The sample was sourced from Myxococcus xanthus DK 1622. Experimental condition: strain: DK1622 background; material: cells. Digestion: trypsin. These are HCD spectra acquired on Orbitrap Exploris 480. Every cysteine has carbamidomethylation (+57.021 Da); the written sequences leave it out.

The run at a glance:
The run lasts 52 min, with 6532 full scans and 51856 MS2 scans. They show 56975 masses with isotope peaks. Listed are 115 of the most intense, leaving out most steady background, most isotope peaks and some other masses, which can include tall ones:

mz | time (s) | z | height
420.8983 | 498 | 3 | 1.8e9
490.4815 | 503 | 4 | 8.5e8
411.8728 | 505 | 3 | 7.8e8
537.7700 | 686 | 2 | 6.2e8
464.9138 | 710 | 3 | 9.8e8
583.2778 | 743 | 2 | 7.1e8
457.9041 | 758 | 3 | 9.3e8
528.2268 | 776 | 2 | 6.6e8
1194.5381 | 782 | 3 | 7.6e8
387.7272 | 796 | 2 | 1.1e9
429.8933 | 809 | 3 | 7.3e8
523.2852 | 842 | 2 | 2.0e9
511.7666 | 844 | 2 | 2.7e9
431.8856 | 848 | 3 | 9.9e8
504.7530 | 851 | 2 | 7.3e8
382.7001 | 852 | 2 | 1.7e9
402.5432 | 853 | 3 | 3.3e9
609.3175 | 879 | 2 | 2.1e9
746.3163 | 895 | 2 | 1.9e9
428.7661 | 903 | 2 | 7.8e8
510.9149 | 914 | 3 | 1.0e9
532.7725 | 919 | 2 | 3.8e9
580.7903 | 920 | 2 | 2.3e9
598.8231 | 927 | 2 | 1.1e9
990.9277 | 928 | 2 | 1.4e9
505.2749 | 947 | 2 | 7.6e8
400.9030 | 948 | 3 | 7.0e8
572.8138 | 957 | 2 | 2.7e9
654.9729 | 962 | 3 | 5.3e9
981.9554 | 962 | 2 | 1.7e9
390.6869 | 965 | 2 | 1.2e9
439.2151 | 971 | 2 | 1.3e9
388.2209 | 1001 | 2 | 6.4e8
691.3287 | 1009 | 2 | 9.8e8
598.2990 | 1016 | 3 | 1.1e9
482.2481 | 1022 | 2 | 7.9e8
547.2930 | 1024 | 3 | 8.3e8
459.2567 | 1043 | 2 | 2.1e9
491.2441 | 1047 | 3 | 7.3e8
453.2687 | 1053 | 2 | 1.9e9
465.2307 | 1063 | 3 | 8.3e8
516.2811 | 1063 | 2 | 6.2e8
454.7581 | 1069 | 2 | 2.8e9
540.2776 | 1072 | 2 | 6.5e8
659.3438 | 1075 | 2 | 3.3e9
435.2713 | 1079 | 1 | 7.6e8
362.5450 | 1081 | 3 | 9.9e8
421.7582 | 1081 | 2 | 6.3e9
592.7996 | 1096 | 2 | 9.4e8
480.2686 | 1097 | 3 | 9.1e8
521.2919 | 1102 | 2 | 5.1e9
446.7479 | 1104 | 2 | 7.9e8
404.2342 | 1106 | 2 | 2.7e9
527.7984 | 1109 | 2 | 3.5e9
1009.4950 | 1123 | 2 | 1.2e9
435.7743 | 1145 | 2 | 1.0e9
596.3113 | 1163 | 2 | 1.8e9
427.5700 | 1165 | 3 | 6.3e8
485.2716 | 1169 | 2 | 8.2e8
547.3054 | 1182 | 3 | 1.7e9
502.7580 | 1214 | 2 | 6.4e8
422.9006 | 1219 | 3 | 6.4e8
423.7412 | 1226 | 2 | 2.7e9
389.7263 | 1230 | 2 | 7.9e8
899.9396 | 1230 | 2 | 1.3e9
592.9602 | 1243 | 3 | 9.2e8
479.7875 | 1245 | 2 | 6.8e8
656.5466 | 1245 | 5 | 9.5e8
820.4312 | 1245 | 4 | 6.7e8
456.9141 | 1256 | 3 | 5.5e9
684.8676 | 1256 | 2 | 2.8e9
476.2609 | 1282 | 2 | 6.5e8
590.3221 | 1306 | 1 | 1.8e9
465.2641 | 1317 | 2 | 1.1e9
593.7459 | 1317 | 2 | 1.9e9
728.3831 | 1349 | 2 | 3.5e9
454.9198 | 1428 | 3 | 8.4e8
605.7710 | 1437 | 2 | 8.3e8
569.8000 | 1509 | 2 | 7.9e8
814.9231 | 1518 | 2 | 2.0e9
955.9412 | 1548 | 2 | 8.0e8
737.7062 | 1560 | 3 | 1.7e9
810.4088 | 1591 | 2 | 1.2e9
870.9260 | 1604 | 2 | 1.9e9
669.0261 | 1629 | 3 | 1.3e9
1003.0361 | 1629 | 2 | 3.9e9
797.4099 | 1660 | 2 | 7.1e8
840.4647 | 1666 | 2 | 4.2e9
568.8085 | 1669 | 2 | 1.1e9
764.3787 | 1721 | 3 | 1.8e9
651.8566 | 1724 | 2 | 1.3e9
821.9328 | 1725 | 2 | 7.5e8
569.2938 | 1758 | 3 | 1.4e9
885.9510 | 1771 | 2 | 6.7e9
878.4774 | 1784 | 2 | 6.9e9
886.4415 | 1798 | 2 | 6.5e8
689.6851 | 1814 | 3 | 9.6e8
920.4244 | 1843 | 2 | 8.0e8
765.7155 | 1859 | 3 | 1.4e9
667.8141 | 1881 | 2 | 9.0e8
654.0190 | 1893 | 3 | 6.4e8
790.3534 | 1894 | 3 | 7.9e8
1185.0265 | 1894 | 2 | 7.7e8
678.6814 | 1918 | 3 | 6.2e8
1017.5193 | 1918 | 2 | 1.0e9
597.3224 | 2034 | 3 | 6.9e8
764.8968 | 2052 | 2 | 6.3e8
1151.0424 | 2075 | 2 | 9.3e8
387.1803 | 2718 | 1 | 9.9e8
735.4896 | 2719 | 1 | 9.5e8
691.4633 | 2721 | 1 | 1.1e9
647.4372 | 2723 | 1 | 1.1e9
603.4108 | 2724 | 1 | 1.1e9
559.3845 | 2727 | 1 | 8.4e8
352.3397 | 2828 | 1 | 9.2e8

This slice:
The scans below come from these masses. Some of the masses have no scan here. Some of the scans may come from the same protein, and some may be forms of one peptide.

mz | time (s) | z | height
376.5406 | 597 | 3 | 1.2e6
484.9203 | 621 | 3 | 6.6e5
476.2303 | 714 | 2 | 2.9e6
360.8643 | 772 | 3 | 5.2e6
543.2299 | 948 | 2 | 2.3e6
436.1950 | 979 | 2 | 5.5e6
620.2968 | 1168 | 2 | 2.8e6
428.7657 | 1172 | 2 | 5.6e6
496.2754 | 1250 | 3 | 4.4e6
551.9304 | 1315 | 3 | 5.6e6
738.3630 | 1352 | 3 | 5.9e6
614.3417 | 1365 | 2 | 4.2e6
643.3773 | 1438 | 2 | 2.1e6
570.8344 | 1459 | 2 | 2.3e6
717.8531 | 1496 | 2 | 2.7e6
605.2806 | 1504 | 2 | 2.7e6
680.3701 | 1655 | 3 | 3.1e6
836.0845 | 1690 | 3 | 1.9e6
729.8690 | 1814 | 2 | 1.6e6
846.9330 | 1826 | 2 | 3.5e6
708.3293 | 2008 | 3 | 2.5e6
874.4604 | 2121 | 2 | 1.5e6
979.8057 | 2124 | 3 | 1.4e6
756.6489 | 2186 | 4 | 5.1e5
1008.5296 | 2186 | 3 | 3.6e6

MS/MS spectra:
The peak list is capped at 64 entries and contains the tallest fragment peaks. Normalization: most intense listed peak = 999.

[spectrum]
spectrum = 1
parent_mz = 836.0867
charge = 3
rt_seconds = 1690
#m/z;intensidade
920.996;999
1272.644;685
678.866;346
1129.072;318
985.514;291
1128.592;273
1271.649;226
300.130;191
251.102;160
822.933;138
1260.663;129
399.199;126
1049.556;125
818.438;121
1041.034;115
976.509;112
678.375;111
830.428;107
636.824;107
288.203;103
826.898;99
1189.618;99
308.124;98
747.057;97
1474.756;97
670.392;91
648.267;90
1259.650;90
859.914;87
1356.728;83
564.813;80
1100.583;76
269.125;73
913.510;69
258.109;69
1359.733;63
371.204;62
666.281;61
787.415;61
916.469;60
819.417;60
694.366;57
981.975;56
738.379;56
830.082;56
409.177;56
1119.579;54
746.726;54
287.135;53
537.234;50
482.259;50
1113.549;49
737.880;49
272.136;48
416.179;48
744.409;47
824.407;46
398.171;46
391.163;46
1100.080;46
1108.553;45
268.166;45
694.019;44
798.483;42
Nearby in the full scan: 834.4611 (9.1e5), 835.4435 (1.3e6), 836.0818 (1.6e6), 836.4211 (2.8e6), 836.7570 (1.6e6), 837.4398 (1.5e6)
Annotated peaks: 251.102 b2 | 258.109 int QE | 268.166 int PVA | 269.125 int GTQ-H2O | 287.135 int GTQ | 288.203 y2 | 308.124 b3 | 391.163 b4-H2O | 409.177 b4 | 416.179 int GTQE | 482.259 int PVAVD | 537.234 b5 | 648.267 b6-H2O | 666.281 b6 | 670.392 y6 | 737.880 y13^2+ | 738.379 y13^2+ 13C | 787.415 y14^2+ | 798.483 y7 | 822.933 y15^2+ | 830.082 p-H2O^3+ | 913.510 y8 | 920.996 y17^2+ | 976.509 y18-H2O^2+ | 985.514 y18^2+ | 1041.034 y19-NH3^2+ | 1049.556 y19^2+ | 1100.080 y20^2+ | 1100.583 y20^2+ 13C | 1119.579 y21-H2O^2+ | 1128.592 y21^2+ | 1189.618 y10 | 1260.663 y11 | 1359.733 y12 | 1474.756 y13
Best hit: SYGTQEPVAVDVAFEDKGPVELR (firm)

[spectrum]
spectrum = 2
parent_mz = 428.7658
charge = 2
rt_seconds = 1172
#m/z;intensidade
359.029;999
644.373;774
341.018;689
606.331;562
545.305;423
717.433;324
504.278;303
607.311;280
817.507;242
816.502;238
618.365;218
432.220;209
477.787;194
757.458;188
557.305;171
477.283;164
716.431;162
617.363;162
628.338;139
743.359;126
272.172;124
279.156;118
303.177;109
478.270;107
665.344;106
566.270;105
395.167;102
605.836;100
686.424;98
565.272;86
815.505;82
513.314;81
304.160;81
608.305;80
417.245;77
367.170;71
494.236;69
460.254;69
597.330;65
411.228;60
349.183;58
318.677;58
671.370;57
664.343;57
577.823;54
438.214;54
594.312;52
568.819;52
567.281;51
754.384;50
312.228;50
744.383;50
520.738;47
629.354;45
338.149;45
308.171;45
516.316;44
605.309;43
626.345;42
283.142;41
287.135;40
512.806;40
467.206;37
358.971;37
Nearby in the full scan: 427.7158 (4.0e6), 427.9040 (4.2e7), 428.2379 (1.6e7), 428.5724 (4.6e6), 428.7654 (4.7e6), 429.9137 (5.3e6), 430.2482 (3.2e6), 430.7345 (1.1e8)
Annotated peaks: 303.177 y3 | 312.228 b3 | 432.220 y4 | 545.305 y5 | 644.373 y6 | 757.458 y7
Best hit: VLVLEAGR (firm)
Likely interfering peptide: AGEAHVVLSLER, 3+, precursor 427.57. Ions: 304.160 y2 | 417.245 y3 | 504.278 y4 | 565.272 b6 | 617.363 y5 | 664.343 b7 | 716.431 y6 | 815.505 y7

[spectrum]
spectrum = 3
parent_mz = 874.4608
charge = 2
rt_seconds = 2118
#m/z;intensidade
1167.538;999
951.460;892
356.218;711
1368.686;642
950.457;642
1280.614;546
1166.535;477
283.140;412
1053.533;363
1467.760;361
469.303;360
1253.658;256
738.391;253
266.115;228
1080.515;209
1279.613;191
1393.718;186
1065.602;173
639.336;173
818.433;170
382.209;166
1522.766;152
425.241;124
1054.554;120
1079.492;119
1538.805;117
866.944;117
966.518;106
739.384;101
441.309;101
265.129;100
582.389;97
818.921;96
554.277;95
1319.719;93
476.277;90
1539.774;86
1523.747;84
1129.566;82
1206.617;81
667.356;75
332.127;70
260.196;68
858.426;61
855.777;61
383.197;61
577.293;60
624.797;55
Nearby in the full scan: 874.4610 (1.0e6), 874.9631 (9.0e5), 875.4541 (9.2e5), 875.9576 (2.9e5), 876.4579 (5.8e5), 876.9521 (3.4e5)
Annotated peaks: 356.218 b3 | 441.309 a4 | 469.303 b4 | 582.389 b5 | 738.391 y6 | 950.457 y8 | 1079.492 y9 | 1166.535 y10 | 1279.613 y11
Best hit: ILELLSEPDLSTFDR (good)

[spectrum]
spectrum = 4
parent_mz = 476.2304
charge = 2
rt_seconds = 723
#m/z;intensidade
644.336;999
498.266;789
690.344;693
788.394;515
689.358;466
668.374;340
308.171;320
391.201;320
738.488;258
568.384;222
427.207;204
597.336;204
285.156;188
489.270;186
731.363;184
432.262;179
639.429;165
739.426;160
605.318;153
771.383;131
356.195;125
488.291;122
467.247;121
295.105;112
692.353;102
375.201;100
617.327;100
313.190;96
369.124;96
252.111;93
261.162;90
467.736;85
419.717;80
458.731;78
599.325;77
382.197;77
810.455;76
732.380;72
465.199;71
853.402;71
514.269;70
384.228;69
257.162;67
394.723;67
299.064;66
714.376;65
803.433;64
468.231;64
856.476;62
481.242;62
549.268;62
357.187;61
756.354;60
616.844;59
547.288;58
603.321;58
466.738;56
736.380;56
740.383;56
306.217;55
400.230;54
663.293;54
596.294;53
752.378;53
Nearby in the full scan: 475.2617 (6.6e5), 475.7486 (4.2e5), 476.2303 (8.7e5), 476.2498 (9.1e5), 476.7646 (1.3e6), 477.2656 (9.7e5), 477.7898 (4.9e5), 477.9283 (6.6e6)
Annotated peaks: 357.187 y3-H2O | 375.201 y3 | 488.291 y4 | 599.325 y5-H2O | 617.327 y5 | 731.363 y6 | 788.394 y7
Best hit: YGNELEAR (good)
Likely interfering peptide: AAAAAVPPER, 2+, precursor 476.76. Ions: 285.156 b4 | 356.195 b5 | 498.266 y4 | 597.336 y5 | 668.374 y6 | 810.455 y8

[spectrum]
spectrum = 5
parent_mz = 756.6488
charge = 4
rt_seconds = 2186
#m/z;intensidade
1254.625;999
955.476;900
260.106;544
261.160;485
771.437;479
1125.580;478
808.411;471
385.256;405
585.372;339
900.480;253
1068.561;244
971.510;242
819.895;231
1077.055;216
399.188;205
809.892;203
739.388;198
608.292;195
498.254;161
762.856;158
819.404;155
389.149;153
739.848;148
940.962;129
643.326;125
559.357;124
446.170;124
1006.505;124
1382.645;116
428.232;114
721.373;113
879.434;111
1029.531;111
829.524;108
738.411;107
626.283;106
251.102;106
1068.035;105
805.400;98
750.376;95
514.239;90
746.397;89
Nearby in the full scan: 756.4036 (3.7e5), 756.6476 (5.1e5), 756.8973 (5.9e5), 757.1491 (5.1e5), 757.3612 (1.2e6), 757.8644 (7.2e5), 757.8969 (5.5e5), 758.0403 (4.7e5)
Annotated peaks: 261.160 b2 | 385.256 y3 | 399.188 int PTAE | 498.254 int PTAEV | 585.372 y5 | 771.437 y7 | 900.480 y8 | 940.962 b17-NH3^2+ | 1068.035 y19-H2O^2+ | 1077.055 y19^2+ | 1254.625 b23-H2O^2+
Best hit: FLIPTAEVPVTNYHADEILEGESLPIR (good)
Likely interfering peptide: MQEGIFSLMQMAK, 2+, precursor 757.36. Ions: 260.106 b2 | 389.149 b3 | 446.170 b4 | 608.292 y5 | 721.373 y6 | 808.411 y7 | 955.476 y8 | 1068.561 y9 | 1125.580 y10

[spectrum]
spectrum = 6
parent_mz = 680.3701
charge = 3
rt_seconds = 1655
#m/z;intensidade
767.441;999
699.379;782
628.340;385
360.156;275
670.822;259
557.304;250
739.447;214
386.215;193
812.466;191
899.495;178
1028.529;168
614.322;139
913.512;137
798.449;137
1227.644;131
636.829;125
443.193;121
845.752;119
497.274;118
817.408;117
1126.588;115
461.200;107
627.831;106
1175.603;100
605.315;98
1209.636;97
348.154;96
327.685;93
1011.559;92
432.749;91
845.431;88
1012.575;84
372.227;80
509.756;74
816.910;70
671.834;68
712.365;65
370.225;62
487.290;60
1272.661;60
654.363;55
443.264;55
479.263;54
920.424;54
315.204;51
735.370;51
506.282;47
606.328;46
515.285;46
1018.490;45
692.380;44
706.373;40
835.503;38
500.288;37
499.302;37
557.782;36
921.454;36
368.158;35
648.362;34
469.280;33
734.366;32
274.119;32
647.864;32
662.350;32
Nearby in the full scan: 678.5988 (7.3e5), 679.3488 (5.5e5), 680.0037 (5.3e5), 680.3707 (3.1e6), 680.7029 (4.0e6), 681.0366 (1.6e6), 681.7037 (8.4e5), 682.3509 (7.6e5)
Annotated peaks: 315.204 y3 | 327.685 b6^2+ | 360.156 int PFD | 372.227 y4 | 432.749 b8^2+ | 443.264 y5 | 461.200 int PFDT | 497.274 b9-H2O^2+ | 500.288 b4 | 506.282 b9^2+ | 557.304 b5 | 605.315 b11-H2O^2+ | 614.322 b11^2+ | 627.831 y13-H2O^2+ | 628.340 y7 | 636.829 y13^2+ | 654.363 b6 | 662.350 b12-NH3^2+ | 699.379 y8 | 706.373 b13^2+ | 739.447 a7 | 767.441 b7 | 812.466 y9 | 913.512 y10 | 1011.559 b9 | 1028.529 y11 | 1126.588 b10 | 1175.603 y12 | 1209.636 b11-H2O | 1227.644 b11 | 1272.661 y13
Best hit: LRTEGPLPFDTLAANAGAPK (firm)

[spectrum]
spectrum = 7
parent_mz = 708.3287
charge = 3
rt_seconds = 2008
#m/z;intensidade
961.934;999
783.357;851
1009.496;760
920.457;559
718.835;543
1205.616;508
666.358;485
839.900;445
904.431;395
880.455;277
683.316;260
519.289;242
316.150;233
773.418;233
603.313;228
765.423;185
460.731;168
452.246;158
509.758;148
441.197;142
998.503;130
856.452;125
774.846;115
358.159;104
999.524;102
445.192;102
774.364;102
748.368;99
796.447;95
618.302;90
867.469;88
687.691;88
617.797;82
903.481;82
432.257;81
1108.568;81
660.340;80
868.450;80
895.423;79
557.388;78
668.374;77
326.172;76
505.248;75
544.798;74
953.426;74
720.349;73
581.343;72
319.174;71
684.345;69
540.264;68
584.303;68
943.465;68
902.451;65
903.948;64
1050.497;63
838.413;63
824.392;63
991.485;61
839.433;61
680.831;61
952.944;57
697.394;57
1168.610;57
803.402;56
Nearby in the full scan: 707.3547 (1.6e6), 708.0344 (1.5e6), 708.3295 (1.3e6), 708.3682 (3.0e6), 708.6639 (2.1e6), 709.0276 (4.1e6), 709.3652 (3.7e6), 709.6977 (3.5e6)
Annotated peaks: 316.150 b3 | 358.159 int LDE | 445.192 b4 | 452.246 y7^2+ | 509.758 y8^2+ | 540.264 b5-H2O | 557.388 y4 | 617.797 y10^2+ | 618.302 y10^2+ 13C | 683.316 y11^2+ | 718.835 y12^2+ | 774.846 y13-NH3^2+ | 783.357 y13^2+ | 839.900 y14^2+ | 895.423 y15-H2O^2+ | 903.481 y7 | 953.426 y16-NH3^2+ | 961.934 y16^2+
Best hit: SLDELEAMTDDACDILRR (firm)

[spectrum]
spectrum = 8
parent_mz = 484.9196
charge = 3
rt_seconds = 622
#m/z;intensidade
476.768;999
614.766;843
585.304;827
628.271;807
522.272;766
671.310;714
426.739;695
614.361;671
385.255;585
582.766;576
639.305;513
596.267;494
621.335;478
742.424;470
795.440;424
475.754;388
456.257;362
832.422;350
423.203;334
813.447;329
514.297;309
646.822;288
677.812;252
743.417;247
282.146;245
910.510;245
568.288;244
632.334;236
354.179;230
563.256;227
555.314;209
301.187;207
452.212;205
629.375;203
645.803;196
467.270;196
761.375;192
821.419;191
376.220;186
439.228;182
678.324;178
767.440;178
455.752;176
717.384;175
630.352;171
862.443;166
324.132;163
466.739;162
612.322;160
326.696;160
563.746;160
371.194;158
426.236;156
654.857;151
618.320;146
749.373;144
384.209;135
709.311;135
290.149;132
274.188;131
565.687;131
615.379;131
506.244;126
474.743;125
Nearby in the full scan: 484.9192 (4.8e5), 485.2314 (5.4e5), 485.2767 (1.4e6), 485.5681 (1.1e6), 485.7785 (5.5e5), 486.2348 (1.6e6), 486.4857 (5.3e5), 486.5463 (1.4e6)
Annotated peaks: 324.132 b3 | 376.220 y4 | 423.203 b4 | 522.272 b5 | 621.335 b6 | 632.334 y6 | 761.375 y7 | 821.419 b8 | 832.422 y8
Best hit: HGEVVVAEQQTAGK (good)

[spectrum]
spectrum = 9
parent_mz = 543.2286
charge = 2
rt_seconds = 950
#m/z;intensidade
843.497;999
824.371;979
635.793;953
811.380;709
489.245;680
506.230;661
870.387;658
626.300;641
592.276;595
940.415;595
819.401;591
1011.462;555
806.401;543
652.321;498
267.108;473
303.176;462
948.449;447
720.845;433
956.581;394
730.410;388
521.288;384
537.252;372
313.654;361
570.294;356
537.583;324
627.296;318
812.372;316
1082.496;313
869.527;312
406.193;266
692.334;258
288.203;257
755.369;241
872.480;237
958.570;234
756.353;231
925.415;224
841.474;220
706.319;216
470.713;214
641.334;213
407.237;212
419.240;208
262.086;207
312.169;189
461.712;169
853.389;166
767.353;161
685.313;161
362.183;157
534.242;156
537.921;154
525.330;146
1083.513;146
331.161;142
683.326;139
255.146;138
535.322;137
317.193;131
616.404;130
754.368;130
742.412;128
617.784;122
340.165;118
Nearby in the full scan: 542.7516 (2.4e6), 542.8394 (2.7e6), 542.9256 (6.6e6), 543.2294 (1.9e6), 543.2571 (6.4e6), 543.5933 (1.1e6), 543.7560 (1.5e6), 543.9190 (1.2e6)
Annotated peaks: 262.086 b2 | 317.193 y3 | 521.288 y5 | 652.321 y6 | 767.353 y7 | 824.371 y8 | 925.415 y9
Best hit: CTGDMGFAAR (good)

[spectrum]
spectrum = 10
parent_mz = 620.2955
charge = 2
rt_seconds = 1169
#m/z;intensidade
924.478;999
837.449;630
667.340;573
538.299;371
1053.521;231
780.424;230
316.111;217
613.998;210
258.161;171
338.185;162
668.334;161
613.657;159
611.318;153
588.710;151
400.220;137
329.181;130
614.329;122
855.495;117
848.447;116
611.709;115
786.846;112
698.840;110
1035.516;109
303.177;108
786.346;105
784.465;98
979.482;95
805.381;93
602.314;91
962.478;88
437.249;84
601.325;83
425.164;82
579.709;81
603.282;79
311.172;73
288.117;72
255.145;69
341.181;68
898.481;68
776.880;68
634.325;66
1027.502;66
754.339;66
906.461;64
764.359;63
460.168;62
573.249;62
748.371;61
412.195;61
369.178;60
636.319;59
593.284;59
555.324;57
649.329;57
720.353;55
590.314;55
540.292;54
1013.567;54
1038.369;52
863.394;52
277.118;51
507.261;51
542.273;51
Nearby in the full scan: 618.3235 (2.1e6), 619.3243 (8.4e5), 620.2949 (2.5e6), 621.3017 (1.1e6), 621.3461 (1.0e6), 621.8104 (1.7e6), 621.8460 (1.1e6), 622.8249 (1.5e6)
Annotated peaks: 288.117 a3 | 316.111 b3 | 338.185 y2 | 437.249 y3 | 460.168 b5 | 538.299 y4 | 573.249 b6 | 649.329 y5-H2O | 667.340 y5 | 780.424 y6 | 837.449 y7 | 906.461 y8-H2O | 924.478 y8 | 1035.516 y9-H2O | 1053.521 y9
Best hit: DAESGLETVYR (firm)

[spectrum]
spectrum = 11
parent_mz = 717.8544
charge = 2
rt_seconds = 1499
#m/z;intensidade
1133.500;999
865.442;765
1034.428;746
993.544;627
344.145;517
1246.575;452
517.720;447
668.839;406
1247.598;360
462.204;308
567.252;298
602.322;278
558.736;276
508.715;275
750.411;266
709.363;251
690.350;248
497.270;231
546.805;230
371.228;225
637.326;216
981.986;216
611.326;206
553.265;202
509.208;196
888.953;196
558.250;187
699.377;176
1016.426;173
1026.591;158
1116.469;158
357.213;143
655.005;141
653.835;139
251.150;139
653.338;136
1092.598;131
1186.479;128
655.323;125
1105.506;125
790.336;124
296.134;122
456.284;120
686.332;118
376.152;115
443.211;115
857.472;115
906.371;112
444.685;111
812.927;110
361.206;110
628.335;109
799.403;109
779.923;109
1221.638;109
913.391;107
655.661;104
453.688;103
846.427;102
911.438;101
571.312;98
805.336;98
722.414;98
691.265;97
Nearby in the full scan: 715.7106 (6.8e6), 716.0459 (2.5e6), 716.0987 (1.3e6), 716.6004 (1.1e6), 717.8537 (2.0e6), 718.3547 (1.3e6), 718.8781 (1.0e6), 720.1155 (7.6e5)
Annotated peaks: no ion series assigned
Best hit: unassigned

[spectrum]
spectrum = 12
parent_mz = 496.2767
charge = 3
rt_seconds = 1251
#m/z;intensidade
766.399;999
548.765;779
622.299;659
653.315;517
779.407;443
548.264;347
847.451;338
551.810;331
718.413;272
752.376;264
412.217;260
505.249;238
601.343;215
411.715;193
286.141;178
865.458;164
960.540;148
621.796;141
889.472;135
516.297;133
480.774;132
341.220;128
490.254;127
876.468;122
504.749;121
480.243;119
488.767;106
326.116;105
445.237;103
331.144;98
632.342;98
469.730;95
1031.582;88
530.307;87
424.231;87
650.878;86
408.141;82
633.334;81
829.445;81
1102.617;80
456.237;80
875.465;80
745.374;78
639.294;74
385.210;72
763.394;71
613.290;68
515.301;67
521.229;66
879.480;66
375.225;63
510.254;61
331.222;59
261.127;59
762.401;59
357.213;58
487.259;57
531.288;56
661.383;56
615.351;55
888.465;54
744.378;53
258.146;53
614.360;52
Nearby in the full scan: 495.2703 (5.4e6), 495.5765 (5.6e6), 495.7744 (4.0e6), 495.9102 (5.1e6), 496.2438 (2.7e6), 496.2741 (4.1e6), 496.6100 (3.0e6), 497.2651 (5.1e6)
Annotated peaks: 258.146 a3 | 286.141 b3 | 357.213 a4 | 385.210 b4 | 456.237 b5 | 516.297 y10^2+ | 551.810 y11^2+ | 601.343 y12^2+ | 650.878 y13^2+ | 1031.582 y10 | 1102.617 y11
Best hit: DAVVAKSGDATLAIR (speculative)

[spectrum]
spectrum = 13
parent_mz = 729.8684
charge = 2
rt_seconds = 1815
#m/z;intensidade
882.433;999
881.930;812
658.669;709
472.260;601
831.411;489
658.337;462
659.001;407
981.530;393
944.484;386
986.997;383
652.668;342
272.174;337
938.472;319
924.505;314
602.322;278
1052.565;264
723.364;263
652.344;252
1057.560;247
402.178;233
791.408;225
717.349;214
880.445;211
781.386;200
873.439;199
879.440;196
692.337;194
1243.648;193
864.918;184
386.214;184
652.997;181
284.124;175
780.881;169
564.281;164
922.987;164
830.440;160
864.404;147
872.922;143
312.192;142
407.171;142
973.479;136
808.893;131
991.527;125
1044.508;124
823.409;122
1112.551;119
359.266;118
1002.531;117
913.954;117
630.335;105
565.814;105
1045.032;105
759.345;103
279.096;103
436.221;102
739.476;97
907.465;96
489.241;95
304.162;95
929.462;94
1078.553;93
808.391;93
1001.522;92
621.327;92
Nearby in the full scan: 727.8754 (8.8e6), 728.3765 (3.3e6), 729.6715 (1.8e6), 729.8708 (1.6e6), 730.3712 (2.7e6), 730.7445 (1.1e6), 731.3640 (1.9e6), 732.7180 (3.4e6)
Annotated peaks: 304.162 y2 | 402.178 b3 | 489.241 y5 | 602.322 y6 | 717.349 y7 | 830.440 y8 | 944.484 y9 | 1057.560 y10 | 1243.648 y11
Best hit: SQWLNLDLGGAER (good)

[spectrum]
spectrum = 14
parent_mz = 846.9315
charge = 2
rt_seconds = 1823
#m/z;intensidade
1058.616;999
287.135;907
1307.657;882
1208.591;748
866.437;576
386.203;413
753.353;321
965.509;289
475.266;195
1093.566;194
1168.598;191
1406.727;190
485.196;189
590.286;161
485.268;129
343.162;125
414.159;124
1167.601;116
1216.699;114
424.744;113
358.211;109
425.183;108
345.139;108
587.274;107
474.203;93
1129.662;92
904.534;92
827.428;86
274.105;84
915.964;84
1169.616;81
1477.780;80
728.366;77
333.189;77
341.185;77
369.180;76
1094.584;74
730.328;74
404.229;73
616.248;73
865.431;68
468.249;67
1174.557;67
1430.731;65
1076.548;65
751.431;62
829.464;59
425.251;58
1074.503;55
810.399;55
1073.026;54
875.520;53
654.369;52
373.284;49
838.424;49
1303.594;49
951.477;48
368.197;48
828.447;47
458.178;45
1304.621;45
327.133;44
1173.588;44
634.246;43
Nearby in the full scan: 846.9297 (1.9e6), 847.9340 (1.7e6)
Annotated peaks: 287.135 b3 | 333.189 y3 | 343.162 int VDQ | 358.211 a4 | 368.197 b4-H2O | 369.180 b4-NH3 | 386.203 b4 | 404.229 y4 | 468.249 b5-NH3 | 475.266 y5 | 485.268 b5 | 590.286 y6 | 728.366 b7 | 753.353 y7 | 810.399 b8-NH3 | 827.428 b8 | 838.424 p-NH3^2+ | 866.437 y8 | 965.509 y9 | 1076.548 y10-NH3 | 1093.566 y10 | 1208.591 y11 | 1307.657 y12 | 1406.727 y13 | 1477.780 y14
Best hit: TNAVVDQVLYDAATGR (firm)
Likely interfering peptide: SADAMSAPLPPPPVWR, 2+, precursor 846.43. Ions: 274.105 b3 | 345.139 b4 | 634.246 b7 | 654.369 y5 | 1058.616 y9

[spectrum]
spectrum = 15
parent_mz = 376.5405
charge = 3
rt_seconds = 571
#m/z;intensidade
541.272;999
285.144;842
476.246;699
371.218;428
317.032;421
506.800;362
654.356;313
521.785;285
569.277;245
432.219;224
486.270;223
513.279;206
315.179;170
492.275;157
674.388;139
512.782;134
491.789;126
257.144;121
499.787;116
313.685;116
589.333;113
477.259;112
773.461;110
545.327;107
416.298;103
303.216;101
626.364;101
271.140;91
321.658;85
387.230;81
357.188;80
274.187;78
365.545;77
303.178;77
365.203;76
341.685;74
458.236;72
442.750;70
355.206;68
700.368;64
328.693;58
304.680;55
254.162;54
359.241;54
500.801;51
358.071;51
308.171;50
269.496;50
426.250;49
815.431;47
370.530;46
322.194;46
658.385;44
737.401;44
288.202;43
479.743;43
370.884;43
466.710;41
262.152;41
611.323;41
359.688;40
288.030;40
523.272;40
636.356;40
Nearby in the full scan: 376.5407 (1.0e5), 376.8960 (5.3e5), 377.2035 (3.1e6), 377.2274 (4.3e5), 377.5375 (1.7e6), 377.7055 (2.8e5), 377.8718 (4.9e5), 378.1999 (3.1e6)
Annotated peaks: 288.202 y2 | 359.241 y3 | 370.530 p-H2O^3+ | 477.259 b9^2+ | 499.787 y9^2+ | 541.272 b5 | 654.356 b6 | 658.385 y6
Best hit: EDPKALDALR (tentative)
Likely interfering peptide: SARPELTEAR, 3+, precursor 377.20. Ions: 315.179 b3 | 476.246 y4 | 589.333 y5 | 815.431 y7

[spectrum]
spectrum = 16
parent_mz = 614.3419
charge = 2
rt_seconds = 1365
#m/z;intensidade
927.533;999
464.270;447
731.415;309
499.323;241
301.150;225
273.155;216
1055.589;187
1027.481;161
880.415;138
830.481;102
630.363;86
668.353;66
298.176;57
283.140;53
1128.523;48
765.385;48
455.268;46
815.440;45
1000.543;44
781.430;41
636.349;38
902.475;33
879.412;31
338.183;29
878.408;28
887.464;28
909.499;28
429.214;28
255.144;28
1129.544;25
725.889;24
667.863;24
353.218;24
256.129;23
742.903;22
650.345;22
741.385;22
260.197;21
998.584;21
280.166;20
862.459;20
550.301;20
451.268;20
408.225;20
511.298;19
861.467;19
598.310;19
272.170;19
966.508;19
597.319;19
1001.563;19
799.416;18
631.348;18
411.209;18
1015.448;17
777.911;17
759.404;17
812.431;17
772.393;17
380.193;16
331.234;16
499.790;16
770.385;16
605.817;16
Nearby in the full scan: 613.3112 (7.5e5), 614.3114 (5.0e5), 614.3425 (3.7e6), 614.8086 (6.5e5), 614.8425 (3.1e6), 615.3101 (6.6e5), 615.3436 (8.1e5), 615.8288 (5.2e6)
Annotated peaks: 260.197 y2 | 273.155 a4 | 280.166 int PVT-H2O | 283.140 b4-H2O | 298.176 int PVT | 301.150 b4 | 331.234 y3 | 353.218 int PAAL | 380.193 b5-H2O | 429.214 int PVTM | 455.268 y9-H2O^2+ | 464.270 y9^2+ | 499.323 y5 | 499.790 y10^2+ | 630.363 y6 | 731.415 y7 | 830.481 y8 | 927.533 y9 | 1055.589 y11
Best hit: TAGAPVTMPAALK (firm)
Likely interfering peptide: VTFDENALYR, 2+, precursor 614.30. Ions: 338.183 y2 | 451.268 y3 | 636.349 y5 | 765.385 y6 | 880.415 y7 | 1027.481 y8

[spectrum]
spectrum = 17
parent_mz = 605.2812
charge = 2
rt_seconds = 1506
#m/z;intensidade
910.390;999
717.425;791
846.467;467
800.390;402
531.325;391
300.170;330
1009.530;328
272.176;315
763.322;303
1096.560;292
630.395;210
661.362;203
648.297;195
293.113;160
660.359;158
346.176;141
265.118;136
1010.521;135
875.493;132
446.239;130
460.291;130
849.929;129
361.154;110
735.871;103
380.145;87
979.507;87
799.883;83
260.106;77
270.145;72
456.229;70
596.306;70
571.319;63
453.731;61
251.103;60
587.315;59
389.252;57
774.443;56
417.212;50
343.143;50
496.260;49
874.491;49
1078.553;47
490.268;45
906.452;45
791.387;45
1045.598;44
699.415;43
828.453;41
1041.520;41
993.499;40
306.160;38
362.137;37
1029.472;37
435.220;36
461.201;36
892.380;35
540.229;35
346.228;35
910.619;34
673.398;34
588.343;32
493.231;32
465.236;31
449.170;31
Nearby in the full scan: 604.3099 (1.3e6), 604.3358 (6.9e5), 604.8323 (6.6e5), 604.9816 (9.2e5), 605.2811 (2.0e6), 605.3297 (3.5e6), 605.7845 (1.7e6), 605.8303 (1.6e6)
Annotated peaks: 272.176 a2 | 300.170 b2 | 446.239 y4 | 540.229 y9-NH3^2+ | 648.297 y6 | 763.322 y7 | 892.380 y8-H2O | 910.390 y8
Best hit: LWFDSDAEAR (good)

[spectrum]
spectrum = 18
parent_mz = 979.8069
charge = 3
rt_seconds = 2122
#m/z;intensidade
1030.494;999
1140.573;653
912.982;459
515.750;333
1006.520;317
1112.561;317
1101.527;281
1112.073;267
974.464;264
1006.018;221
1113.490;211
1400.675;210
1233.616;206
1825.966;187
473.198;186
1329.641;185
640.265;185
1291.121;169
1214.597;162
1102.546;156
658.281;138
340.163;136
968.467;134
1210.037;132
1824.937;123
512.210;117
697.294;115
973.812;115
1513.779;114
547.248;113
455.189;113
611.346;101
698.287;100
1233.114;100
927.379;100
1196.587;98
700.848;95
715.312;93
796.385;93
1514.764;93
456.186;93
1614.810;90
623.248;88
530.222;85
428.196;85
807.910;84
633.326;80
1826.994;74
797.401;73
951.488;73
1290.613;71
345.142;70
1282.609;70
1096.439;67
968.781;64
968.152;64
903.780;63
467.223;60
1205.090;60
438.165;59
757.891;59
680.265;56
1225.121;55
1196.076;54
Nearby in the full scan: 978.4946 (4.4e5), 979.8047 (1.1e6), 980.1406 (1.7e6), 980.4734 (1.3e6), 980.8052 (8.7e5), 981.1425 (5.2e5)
Annotated peaks: 340.163 b4-H2O | 345.142 int TQD | 455.189 b5-H2O | 456.186 int GPDW | 467.223 y7^2+ | 473.198 b5 | 512.210 b6-H2O | 515.750 y8^2+ | 530.222 b6 | 633.326 y5 | 640.265 b7-H2O | 658.281 b7 | 697.294 b8-H2O | 698.287 b8-NH3 | 700.848 y12^2+ | 715.312 b8 | 796.385 y6 | 807.910 y14^2+ | 912.982 y16^2+ | 927.379 b10 | 973.812 p-H2O^3+ | 1006.018 y17^2+ | 1006.520 y17^2+ 13C | 1030.494 y8 | 1096.439 b11-NH3 | 1101.527 y9 | 1112.073 y19^2+ | 1140.573 y20^2+ | 1196.076 y21-NH3^2+ | 1196.587 y10-H2O | 1214.597 y10 | 1233.114 y22^2+ | 1233.616 y22^2+ 13C | 1290.613 y23^2+ | 1291.121 y23^2+ 13C | 1329.641 y11 | 1400.675 y12 | 1513.779 y13 | 1614.810 y14 | 1824.937 y16
Best hit: AGTQDGQGPDWPLTLADLAPHYETVER (firm)

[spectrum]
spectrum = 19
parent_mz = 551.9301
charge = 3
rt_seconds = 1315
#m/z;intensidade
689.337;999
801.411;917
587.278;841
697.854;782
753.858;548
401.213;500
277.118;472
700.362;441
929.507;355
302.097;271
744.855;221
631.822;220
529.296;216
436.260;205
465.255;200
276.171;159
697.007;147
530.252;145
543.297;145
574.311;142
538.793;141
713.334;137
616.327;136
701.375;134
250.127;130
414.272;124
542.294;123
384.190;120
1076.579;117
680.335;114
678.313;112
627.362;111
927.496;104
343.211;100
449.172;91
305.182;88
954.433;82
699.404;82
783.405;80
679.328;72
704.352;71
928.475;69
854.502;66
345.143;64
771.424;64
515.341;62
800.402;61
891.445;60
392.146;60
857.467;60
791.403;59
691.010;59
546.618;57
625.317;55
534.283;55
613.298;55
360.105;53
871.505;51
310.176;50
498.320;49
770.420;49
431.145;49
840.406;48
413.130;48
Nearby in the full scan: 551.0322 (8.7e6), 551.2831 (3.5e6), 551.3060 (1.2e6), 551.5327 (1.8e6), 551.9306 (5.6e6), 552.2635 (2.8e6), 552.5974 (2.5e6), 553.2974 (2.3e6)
Annotated peaks: 276.171 int FK | 277.118 b2 | 302.097 int DDA | 360.105 int EDD | 384.190 y3-NH3 | 392.146 b3 | 401.213 y3 | 465.255 y8^2+ | 530.252 y4 | 538.793 y9^2+ | 574.311 y10^2+ | 587.278 y5 | 631.822 y11^2+ | 680.335 y12-H2O^2+ | 689.337 y12^2+ | 700.362 y6 | 744.855 y13-H2O^2+ | 753.858 y13^2+ | 783.405 y7-H2O | 801.411 y7 | 929.507 y8 | 1076.579 y9
Best hit: FEDDAFKTLGEPER (firm)

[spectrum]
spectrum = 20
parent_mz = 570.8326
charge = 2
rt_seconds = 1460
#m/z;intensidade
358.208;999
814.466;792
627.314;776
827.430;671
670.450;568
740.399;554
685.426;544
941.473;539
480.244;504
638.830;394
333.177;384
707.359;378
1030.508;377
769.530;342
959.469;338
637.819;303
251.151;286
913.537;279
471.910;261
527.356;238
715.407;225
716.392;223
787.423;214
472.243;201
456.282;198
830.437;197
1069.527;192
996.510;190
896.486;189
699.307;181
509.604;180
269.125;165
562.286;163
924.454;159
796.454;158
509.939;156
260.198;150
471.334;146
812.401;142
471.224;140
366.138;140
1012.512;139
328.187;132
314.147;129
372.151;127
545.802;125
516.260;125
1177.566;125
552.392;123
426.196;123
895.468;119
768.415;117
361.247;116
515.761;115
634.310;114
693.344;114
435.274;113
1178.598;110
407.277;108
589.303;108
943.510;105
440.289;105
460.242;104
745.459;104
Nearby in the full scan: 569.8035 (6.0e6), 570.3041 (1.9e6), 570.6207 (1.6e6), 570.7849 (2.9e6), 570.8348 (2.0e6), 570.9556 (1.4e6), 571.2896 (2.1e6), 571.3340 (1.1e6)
Annotated peaks: 260.198 y2 | 361.247 y3 | 372.151 b4 | 440.289 y8-H2O^2+ | 471.224 b5 | 670.450 y6 | 769.530 y7
Best hit: GGEQVVPLTLK (good)

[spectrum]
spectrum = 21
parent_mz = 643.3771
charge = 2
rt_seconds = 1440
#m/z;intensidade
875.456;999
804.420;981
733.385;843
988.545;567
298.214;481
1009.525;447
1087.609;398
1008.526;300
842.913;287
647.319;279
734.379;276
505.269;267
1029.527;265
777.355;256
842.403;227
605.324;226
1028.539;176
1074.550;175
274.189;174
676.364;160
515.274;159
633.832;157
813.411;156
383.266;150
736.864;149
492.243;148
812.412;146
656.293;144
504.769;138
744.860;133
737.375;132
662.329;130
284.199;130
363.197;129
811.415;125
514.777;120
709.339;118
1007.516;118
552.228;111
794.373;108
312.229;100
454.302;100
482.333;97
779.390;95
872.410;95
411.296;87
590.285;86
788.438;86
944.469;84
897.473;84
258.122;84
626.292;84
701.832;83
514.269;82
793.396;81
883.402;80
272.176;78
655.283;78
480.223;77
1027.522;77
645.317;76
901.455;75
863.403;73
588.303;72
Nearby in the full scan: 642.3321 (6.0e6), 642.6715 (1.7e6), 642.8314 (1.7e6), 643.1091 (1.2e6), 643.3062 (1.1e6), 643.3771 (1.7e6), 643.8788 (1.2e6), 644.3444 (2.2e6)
Annotated peaks: 284.199 int VLA | 298.214 b3 | 312.229 int VVL | 363.197 y3 | 383.266 int VVLA | 411.296 b4 | 482.333 b5 | 492.243 y4 | 588.303 y5-NH3 | 605.324 y5 | 676.364 y6 | 733.385 y7 | 804.420 y8 | 875.456 y9 | 988.545 y10 | 1087.609 y11
Best hit: VVVLAAGAIESTR (firm)

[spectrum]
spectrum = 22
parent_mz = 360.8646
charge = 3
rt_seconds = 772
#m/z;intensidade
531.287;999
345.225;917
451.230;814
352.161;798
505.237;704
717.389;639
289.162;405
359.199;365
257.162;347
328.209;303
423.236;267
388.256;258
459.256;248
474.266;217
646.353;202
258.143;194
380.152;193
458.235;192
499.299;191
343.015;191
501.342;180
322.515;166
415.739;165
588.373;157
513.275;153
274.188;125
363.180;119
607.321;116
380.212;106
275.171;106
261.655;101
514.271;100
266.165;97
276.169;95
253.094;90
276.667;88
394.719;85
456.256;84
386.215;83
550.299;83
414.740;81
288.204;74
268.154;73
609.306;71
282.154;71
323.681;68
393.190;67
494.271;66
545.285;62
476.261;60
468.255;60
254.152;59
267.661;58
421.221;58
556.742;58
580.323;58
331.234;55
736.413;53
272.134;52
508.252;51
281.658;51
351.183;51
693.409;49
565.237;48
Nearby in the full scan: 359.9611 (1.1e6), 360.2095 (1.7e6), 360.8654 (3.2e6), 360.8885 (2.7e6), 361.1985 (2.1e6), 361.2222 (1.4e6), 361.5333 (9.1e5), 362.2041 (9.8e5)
Annotated peaks: 282.154 y8^3+ | 288.204 y2 | 345.225 y3 | 352.161 b3 | 423.236 a4 | 451.230 b4 | 456.256 y4-H2O | 474.266 y4 | 513.275 y5-H2O | 531.287 y5 | 550.299 b5 | 607.321 b6
Best hit: VHDVVGEGIR (firm)

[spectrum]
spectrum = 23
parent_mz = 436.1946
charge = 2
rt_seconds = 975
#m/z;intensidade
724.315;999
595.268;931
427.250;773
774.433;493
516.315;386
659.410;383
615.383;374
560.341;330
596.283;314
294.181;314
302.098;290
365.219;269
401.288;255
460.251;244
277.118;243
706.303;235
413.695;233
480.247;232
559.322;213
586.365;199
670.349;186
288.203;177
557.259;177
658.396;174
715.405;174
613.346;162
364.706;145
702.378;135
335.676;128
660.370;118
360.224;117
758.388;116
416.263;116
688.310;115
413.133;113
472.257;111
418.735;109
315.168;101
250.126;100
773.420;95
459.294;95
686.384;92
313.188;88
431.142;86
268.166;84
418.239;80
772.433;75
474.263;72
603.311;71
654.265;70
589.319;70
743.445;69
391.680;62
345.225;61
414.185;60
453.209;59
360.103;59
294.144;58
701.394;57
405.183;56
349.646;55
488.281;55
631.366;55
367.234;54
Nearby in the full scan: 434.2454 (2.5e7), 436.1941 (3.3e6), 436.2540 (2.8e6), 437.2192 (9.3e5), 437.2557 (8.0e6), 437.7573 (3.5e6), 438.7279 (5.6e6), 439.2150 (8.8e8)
Annotated peaks: 277.118 b2 | 294.181 y2 | 302.098 int DDA | 360.103 int EDD | 365.219 y3 | 431.142 int EDDA | 480.247 y4 | 595.268 y5 | 706.303 y6-H2O | 724.315 y6
Best hit: FEDDAFK (firm)

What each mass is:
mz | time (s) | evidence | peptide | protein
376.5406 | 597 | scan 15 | EDPKALDALR (only a guess) | serS, if the peptide is right
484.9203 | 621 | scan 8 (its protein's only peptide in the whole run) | HGEVVVAEQQTAGK | birA (rests on one peptide)
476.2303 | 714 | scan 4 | YGNELEAR | SWIM zinc finger domain protein (Q1DFZ9)
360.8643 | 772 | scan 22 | VHDVVGEGIR | SWIM zinc finger domain protein (Q1DFZ9)
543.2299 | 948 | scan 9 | CTGDMGFAAR | serS
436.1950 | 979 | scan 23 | FEDDAFK | serS
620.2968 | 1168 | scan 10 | DAESGLETVYR | SWIM zinc finger domain protein (Q1DFZ9)
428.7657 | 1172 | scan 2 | VLVLEAGR | Oxidoreductase (Q1DG02)
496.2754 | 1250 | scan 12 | DAVVAKSGDATLAIR (only a guess) | Alpha-2-macroglobulin (Q1DES0), if the peptide is right
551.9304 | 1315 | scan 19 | FEDDAFKTLGEPER | serS
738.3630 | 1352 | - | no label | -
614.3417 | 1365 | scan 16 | TAGAPVTMPAALK | Oxidoreductase (Q1DG02)
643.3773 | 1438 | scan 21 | VVVLAAGAIESTR | Oxidoreductase (Q1DG02)
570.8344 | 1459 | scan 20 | GGEQVVPLTLK | Alpha-2-macroglobulin (Q1DES0)
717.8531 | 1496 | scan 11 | no label | -
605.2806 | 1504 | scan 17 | LWFDSDAEAR | SWIM zinc finger domain protein (Q1DFZ9)
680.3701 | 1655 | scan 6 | LRTEGPLPFDTLAANAGAPK | SWIM zinc finger domain protein (Q1DFZ9)
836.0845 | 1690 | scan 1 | SYGTQEPVAVDVAFEDKGPVELR | Alpha-2-macroglobulin (Q1DES0)
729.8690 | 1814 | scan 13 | SQWLNLDLGGAER | Alpha-2-macroglobulin (Q1DES0)
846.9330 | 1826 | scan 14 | TNAVVDQVLYDAATGR | Oxidoreductase (Q1DG02)
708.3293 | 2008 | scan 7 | SLDELEAMTDDACDILRR | serS
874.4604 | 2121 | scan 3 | ILELLSEPDLSTFDR | Alpha-2-macroglobulin (Q1DES0)
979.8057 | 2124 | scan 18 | AGTQDGQGPDWPLTLADLAPHYETVER | Oxidoreductase (Q1DG02)
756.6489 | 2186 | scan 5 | FLIPTAEVPVTNYHADEILEGESLPIR | serS
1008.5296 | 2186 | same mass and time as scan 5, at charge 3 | FLIPTAEVPVTNYHADEILEGESLPIR | serS

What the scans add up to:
- Scans 1, 3, 13 and 20: 4 peptides of Alpha-2-macroglobulin (MXAN_0585, Q1DES0). These scans cover residues 31-53, 152-164, 993-1003 and 1320-1334 of its 1572 residues. Scan 12 may belong here too.
- Scans 2, 14, 16, 18 and 21: 5 peptides of Oxidoreductase (MXAN_0138, Q1DG02). These scans cover residues 33-40, 135-161, 211-223, 231-246 and 267-279 of its 507 residues.
- Scans 4, 6, 10, 17 and 22: 5 peptides of SWIM zinc finger domain protein (MXAN_0141, Q1DFZ9). These scans cover residues 366-385, 427-434, 455-464, 551-561 and 585-594 of its 617 residues.
- Scans 5, 7, 9, 19 and 23: 5 peptides of Serine--tRNA ligase (serS, Q1DAZ4). These scans cover residues 213-253, 295-312 and 323-332 of its 426 residues. Scan 15 may belong here too.